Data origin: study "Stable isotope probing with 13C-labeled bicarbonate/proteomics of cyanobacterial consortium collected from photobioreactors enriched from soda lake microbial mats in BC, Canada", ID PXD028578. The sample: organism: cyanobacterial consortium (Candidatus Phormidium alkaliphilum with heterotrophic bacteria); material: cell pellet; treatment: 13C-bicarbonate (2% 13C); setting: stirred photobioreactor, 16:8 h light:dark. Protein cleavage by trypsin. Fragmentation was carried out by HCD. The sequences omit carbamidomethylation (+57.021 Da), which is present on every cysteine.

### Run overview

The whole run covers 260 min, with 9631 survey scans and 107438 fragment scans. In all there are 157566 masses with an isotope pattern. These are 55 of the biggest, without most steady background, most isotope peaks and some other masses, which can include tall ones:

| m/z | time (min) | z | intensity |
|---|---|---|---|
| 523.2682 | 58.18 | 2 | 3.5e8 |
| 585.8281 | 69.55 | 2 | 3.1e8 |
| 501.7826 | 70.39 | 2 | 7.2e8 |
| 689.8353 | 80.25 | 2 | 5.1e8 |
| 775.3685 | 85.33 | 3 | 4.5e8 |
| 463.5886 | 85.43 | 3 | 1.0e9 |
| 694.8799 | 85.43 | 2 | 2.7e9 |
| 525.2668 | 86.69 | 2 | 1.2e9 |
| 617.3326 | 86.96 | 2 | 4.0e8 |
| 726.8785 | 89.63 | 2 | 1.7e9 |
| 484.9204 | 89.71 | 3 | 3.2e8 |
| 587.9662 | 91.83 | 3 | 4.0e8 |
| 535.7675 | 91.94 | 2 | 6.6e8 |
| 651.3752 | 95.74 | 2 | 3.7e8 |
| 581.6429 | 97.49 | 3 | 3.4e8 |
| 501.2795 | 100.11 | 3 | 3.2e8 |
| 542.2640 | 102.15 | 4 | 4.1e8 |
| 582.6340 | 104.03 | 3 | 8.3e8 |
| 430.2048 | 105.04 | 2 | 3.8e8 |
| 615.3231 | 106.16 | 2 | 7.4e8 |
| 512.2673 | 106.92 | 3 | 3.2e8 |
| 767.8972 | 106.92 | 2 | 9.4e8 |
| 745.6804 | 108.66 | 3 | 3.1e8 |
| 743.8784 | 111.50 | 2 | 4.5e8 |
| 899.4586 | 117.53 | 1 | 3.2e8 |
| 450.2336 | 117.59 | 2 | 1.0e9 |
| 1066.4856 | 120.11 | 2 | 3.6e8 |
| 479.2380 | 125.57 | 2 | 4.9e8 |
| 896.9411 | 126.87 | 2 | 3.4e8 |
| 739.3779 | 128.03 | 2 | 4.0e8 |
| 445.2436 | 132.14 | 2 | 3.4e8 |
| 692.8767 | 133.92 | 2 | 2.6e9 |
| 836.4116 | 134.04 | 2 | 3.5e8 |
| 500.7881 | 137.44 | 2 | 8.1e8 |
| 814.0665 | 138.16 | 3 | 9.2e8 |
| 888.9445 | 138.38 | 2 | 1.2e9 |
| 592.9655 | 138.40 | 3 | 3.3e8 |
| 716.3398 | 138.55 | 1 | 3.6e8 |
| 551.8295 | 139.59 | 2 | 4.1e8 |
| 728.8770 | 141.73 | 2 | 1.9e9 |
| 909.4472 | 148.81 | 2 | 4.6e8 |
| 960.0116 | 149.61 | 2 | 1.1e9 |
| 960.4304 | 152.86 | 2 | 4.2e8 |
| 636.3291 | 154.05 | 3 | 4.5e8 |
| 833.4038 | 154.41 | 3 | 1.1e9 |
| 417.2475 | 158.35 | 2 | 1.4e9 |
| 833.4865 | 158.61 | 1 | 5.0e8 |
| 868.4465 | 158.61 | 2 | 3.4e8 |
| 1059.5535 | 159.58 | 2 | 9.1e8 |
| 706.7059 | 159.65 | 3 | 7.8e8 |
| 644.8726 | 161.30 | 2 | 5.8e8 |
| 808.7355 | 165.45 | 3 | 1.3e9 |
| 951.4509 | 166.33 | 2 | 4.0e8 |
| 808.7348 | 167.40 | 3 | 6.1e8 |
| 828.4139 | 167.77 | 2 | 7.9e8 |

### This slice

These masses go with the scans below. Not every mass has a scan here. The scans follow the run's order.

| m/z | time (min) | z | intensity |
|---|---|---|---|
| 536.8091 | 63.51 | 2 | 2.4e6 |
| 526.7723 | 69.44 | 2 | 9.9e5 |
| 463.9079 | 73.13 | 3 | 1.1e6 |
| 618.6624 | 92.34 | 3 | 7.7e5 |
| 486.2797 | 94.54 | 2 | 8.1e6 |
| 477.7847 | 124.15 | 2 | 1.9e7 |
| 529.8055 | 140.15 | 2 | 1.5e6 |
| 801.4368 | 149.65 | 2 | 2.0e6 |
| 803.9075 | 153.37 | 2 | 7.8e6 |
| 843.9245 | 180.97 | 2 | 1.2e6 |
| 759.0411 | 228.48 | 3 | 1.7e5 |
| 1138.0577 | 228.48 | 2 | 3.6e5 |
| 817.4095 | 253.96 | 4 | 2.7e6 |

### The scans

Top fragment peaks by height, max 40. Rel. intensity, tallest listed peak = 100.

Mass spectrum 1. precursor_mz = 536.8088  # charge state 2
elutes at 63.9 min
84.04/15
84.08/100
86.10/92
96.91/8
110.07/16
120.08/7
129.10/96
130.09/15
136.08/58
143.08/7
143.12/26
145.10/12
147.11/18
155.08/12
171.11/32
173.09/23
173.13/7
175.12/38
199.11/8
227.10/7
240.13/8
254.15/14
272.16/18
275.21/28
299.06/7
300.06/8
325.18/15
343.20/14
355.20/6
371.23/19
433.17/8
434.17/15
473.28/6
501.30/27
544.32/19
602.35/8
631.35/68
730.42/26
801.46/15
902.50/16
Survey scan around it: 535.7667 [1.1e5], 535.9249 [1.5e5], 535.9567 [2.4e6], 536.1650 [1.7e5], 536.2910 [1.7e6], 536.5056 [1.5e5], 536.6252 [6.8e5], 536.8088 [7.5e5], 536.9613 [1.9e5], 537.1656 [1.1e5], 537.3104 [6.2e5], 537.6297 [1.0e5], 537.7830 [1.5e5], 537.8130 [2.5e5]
Peptide call: VATAVSAAVQR - firm
Assignments: {"imm(Q-NH3)": 84.04, "a2": 143.12, "b2": 171.11, "y1": 175.12, "b3-H2O": 254.15, "b3": 272.16, "b4-H2O": 325.18, "b4": 343.20, "y4": 473.28, "y5": 544.32, "y6": 631.35, "y7": 730.42, "y8": 801.46, "y9": 902.50}

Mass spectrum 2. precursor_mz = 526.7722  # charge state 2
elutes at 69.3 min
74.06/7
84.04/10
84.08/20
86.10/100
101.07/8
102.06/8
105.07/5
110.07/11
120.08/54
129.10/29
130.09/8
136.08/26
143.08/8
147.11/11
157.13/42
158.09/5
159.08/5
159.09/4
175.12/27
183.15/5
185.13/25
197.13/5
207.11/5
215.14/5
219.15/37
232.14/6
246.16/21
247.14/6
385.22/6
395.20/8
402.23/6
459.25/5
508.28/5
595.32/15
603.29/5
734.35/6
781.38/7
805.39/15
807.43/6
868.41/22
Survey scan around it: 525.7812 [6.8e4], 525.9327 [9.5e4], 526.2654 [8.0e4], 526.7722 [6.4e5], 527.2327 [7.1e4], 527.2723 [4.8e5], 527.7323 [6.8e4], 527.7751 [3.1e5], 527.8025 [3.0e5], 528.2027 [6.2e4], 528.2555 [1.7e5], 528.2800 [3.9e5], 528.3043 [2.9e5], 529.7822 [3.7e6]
Peptide call: LASDDFRTK - tentative; or FVAGSMGPGTK at M+1 - speculative
More than one sequence is compatible with the scan.
Assignments (first sequence): {"imm(T)": 74.06, "imm(K-NH3)": 84.08, "imm(L/I)": 86.10, "imm(F)": 120.08, "y1-H2O": 129.10, "y1-NH3": 130.09, "y1": 147.11, "a2": 157.13, "internal-AS": 159.08, "b2": 185.13, "y6": 781.38, "b7": 805.39, "y7": 868.41}

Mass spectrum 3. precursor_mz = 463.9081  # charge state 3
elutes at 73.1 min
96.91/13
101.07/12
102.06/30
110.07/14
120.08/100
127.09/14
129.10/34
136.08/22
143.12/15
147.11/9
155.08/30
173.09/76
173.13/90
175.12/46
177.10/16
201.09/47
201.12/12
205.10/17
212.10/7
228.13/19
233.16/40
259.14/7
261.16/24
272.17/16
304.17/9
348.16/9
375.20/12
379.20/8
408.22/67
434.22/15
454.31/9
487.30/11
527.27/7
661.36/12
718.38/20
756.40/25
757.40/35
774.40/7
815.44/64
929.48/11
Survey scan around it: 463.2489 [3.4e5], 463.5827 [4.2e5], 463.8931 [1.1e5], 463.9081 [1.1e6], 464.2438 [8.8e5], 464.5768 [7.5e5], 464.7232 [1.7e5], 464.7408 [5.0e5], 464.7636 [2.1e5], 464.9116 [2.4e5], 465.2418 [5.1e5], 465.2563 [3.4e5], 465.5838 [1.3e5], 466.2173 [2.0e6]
Peptide call: AEFLNPGGSVKDR - firm
Assignments: {"imm(E)": 102.06, "imm(F)": 120.08, "internal-PG-CO": 127.09, "internal-PG": 155.08, "a2": 173.09, "y1": 175.12, "b2": 201.09, "internal-NP": 212.10, "internal-LN": 228.13, "internal-FL-CO": 233.16, "internal-FL": 261.16, "b3": 348.16, "internal-FLN": 375.20, "y8^2": 408.22, "y6": 661.36, "y7": 718.38, "y8": 815.44, "y9": 929.48}

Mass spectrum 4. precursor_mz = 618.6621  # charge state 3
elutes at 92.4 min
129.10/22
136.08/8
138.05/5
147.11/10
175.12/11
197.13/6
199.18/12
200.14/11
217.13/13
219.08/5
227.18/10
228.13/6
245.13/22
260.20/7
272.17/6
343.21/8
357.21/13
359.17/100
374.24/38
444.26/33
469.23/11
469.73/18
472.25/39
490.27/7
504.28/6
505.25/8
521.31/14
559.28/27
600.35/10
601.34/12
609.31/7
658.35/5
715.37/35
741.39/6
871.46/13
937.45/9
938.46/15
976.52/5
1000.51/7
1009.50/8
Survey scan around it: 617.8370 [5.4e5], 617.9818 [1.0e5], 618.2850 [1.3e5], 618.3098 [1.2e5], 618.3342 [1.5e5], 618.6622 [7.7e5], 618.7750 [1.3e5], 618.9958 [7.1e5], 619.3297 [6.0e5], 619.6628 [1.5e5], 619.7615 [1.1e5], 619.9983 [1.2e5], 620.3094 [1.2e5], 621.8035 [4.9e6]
Peptide call: AKAEINNLEGVGVSEAPR - firm
Assignments: {"y1": 175.12, "b2": 200.14, "y2": 272.17, "y3": 343.21, "y4": 472.25, "y5": 559.28, "y6": 658.35, "y7": 715.37, "b7": 741.39, "y9": 871.46, "y10": 1000.51}

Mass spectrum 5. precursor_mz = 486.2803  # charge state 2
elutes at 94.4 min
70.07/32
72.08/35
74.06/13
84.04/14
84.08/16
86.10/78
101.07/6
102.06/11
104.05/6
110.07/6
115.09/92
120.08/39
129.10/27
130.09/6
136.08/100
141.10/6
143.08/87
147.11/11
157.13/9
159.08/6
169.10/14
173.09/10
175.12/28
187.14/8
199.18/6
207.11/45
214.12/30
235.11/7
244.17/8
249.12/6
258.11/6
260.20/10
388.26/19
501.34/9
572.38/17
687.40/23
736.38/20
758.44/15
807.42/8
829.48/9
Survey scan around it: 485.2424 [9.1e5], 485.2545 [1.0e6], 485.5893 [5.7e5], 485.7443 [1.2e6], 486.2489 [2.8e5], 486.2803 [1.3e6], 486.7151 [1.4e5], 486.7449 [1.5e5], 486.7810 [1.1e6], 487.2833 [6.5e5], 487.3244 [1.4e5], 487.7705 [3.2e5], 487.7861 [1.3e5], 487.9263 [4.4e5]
Peptide call: AAAADALGALK - firm
Assignments: {"imm(K-NH3)": 84.08, "imm(L/I)": 86.10, "a2": 115.09, "y1-H2O": 129.10, "y1-NH3": 130.09, "b2": 143.08, "y1": 147.11, "b3": 214.12, "internal-AAD": 258.11, "y2": 260.20, "y4": 388.26, "y5": 501.34, "y6": 572.38, "y7": 687.40, "y8": 758.44, "y9": 829.48}

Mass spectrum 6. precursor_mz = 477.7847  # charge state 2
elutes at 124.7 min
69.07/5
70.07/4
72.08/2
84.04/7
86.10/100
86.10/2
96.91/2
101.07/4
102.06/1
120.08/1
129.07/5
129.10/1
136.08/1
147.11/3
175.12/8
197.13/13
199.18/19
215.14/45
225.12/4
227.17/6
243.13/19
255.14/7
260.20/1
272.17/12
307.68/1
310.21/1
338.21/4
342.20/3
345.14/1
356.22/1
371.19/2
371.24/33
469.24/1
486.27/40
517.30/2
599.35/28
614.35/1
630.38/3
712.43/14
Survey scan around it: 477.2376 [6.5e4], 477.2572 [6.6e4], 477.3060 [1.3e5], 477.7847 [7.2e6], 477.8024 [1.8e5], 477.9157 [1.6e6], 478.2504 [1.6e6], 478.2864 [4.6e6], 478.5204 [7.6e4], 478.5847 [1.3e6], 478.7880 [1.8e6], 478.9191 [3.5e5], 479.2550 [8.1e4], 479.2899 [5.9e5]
Peptide call: EIIIDVPR - firm
Assignments: {"imm(P)": 70.07, "imm(V)": 72.08, "imm(E-H2O)": 84.04, "imm(L/I)": 86.10, "a1": 102.06, "y1": 175.12, "internal-VP": 197.13, "internal-II-CO": 199.18, "a2": 215.14, "b2-H2O": 225.12, "internal-II": 227.17, "b2": 243.13, "y2-NH3": 255.14, "y2": 272.17, "b3-H2O": 338.21, "internal-IID": 342.20, "b3": 356.22, "y3": 371.24, "y4-NH3": 469.24, "y4": 486.27, "y5": 599.35, "y6": 712.43}

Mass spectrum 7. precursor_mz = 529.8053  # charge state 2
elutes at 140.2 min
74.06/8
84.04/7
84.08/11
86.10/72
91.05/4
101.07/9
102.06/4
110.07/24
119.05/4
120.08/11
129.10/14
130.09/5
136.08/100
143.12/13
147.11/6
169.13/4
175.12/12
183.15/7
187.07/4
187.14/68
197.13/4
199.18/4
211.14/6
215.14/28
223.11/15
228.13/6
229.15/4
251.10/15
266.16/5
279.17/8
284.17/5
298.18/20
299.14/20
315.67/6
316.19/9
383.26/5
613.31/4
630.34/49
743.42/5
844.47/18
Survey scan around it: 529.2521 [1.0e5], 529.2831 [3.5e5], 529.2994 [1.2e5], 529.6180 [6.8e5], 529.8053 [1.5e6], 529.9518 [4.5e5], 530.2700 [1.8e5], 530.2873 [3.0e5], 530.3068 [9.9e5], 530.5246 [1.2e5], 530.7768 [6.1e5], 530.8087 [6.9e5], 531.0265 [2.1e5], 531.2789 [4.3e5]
Peptide call: TLTLPLMNR - firm
Assignments: {"a1": 74.06, "imm(L/I)": 86.10, "y1": 175.12, "internal-LP-CO": 183.15, "a2": 187.14, "b2-H2O": 197.13, "internal-LP": 211.14, "b2": 215.14, "b3-H2O": 298.18, "y5^2": 315.67, "b3": 316.19, "y5-NH3": 613.31, "y5": 630.34, "y6": 743.42, "y7": 844.47}

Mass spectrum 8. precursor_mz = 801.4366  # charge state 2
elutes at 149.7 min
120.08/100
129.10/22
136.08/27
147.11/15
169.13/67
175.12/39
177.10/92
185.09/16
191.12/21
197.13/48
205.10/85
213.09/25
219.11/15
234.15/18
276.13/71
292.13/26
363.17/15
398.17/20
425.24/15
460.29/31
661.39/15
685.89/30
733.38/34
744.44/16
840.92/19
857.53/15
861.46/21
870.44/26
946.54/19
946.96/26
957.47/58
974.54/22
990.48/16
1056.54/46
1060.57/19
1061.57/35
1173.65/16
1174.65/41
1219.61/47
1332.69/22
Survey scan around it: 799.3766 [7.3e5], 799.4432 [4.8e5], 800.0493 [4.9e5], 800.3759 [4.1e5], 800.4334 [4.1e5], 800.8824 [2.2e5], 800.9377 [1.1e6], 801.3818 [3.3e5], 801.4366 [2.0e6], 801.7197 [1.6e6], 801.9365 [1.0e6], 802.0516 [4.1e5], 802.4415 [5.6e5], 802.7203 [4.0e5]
Peptide call: DTIAQVIGEQFRPK - tentative; or M(+15.99)PTIQQLVRSERK - speculative
More than one sequence is compatible with the scan.
Assignments (first sequence): {"imm(F)": 120.08, "y1-H2O": 129.10, "y1": 147.11, "y7": 861.46, "y8": 974.54}

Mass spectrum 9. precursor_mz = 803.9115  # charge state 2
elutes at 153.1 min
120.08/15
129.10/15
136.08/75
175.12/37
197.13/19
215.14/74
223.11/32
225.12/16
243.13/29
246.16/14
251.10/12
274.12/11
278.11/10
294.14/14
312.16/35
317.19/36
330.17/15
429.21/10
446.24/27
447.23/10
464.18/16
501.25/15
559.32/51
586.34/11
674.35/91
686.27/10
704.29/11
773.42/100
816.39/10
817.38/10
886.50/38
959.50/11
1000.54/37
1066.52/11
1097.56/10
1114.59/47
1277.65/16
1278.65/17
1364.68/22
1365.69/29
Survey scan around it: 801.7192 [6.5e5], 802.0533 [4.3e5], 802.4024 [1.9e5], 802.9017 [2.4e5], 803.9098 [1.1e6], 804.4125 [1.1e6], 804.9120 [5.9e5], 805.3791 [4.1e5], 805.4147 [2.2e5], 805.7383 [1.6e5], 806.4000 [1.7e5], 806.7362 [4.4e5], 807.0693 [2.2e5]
Peptide call: ELSYNNLVDLEAAR - good
Assignments: {"imm(Y)": 136.08, "y1": 175.12, "a2": 215.14, "internal-SY-CO": 223.11, "b2-H2O": 225.12, "b2": 243.13, "y2": 246.16, "internal-SY": 251.10, "internal-YN": 278.11, "b3-H2O": 312.16, "y3": 317.19, "b3": 330.17, "y4-NH3": 429.21, "y4": 446.24, "y5": 559.32, "y6": 674.35, "b6-NH3": 704.29, "y7": 773.42, "b7-H2O": 816.39, "b7-NH3": 817.38, "y8": 886.50, "y9": 1000.54, "y10-NH3": 1097.56, "y10": 1114.59, "y11": 1277.65, "y11 13C": 1278.65, "y12": 1364.68, "y12 13C": 1365.69}

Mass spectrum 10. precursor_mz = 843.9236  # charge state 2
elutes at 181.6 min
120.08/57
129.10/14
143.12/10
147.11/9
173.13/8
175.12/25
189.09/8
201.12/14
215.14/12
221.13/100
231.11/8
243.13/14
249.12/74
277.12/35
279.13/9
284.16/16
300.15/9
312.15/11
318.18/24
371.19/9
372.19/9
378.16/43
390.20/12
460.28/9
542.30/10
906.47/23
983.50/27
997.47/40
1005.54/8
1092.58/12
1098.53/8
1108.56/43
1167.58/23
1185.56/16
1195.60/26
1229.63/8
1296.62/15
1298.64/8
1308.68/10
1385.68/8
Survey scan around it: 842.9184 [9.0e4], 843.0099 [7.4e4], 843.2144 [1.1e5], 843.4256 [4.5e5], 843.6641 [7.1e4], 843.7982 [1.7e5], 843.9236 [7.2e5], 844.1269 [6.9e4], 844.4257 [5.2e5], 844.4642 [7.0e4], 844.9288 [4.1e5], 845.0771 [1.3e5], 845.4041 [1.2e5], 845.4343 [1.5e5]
Peptide call: no peptide assigned

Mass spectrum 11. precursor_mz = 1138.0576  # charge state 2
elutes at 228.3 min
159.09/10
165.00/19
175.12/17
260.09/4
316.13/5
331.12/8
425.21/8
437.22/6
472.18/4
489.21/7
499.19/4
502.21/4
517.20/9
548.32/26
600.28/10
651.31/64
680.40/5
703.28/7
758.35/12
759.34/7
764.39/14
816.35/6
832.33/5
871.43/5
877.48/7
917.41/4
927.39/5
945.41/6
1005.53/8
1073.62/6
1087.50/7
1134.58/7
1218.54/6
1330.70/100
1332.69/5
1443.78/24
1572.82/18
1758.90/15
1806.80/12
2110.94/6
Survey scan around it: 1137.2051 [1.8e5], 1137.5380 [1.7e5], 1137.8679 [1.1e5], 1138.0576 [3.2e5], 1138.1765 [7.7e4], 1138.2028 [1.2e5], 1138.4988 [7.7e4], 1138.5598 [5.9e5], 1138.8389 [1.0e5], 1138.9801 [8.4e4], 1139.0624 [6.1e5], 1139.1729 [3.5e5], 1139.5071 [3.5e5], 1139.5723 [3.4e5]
Peptide call: GSDAWWELPVEQLLPESYR - firm
Assignments: {"imm(W)": 159.09, "y1": 175.12, "b3": 260.09, "internal-WE": 316.13, "b4": 331.12, "y3": 425.21, "a5": 489.21, "b5-H2O": 499.19, "internal-WWE": 502.21, "b5": 517.20, "y5": 651.31, "internal-PVEQLL": 680.40, "b6": 703.28, "y6": 764.39, "b7": 832.33, "y7": 877.48, "a8": 917.41, "b8-H2O": 927.39, "b8": 945.41, "y8": 1005.53, "y9": 1134.58, "y11": 1330.70, "y12": 1443.78, "y13": 1572.82, "y14": 1758.90}

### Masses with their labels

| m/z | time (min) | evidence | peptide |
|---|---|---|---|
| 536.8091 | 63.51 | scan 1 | VATAVSAAVQR |
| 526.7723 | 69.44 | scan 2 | LASDDFRTK (uncertain) |
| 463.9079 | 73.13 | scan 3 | AEFLNPGGSVKDR |
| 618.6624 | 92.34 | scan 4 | AKAEINNLEGVGVSEAPR |
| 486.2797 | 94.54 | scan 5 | AAAADALGALK |
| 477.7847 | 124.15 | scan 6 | EIIIDVPR |
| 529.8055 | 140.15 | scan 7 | TLTLPLMNR |
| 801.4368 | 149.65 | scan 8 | DTIAQVIGEQFRPK (uncertain) |
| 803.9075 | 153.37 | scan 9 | ELSYNNLVDLEAAR |
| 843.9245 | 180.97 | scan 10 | unassigned |
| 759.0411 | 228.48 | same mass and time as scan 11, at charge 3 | GSDAWWELPVEQLLPESYR |
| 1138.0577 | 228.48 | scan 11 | GSDAWWELPVEQLLPESYR |
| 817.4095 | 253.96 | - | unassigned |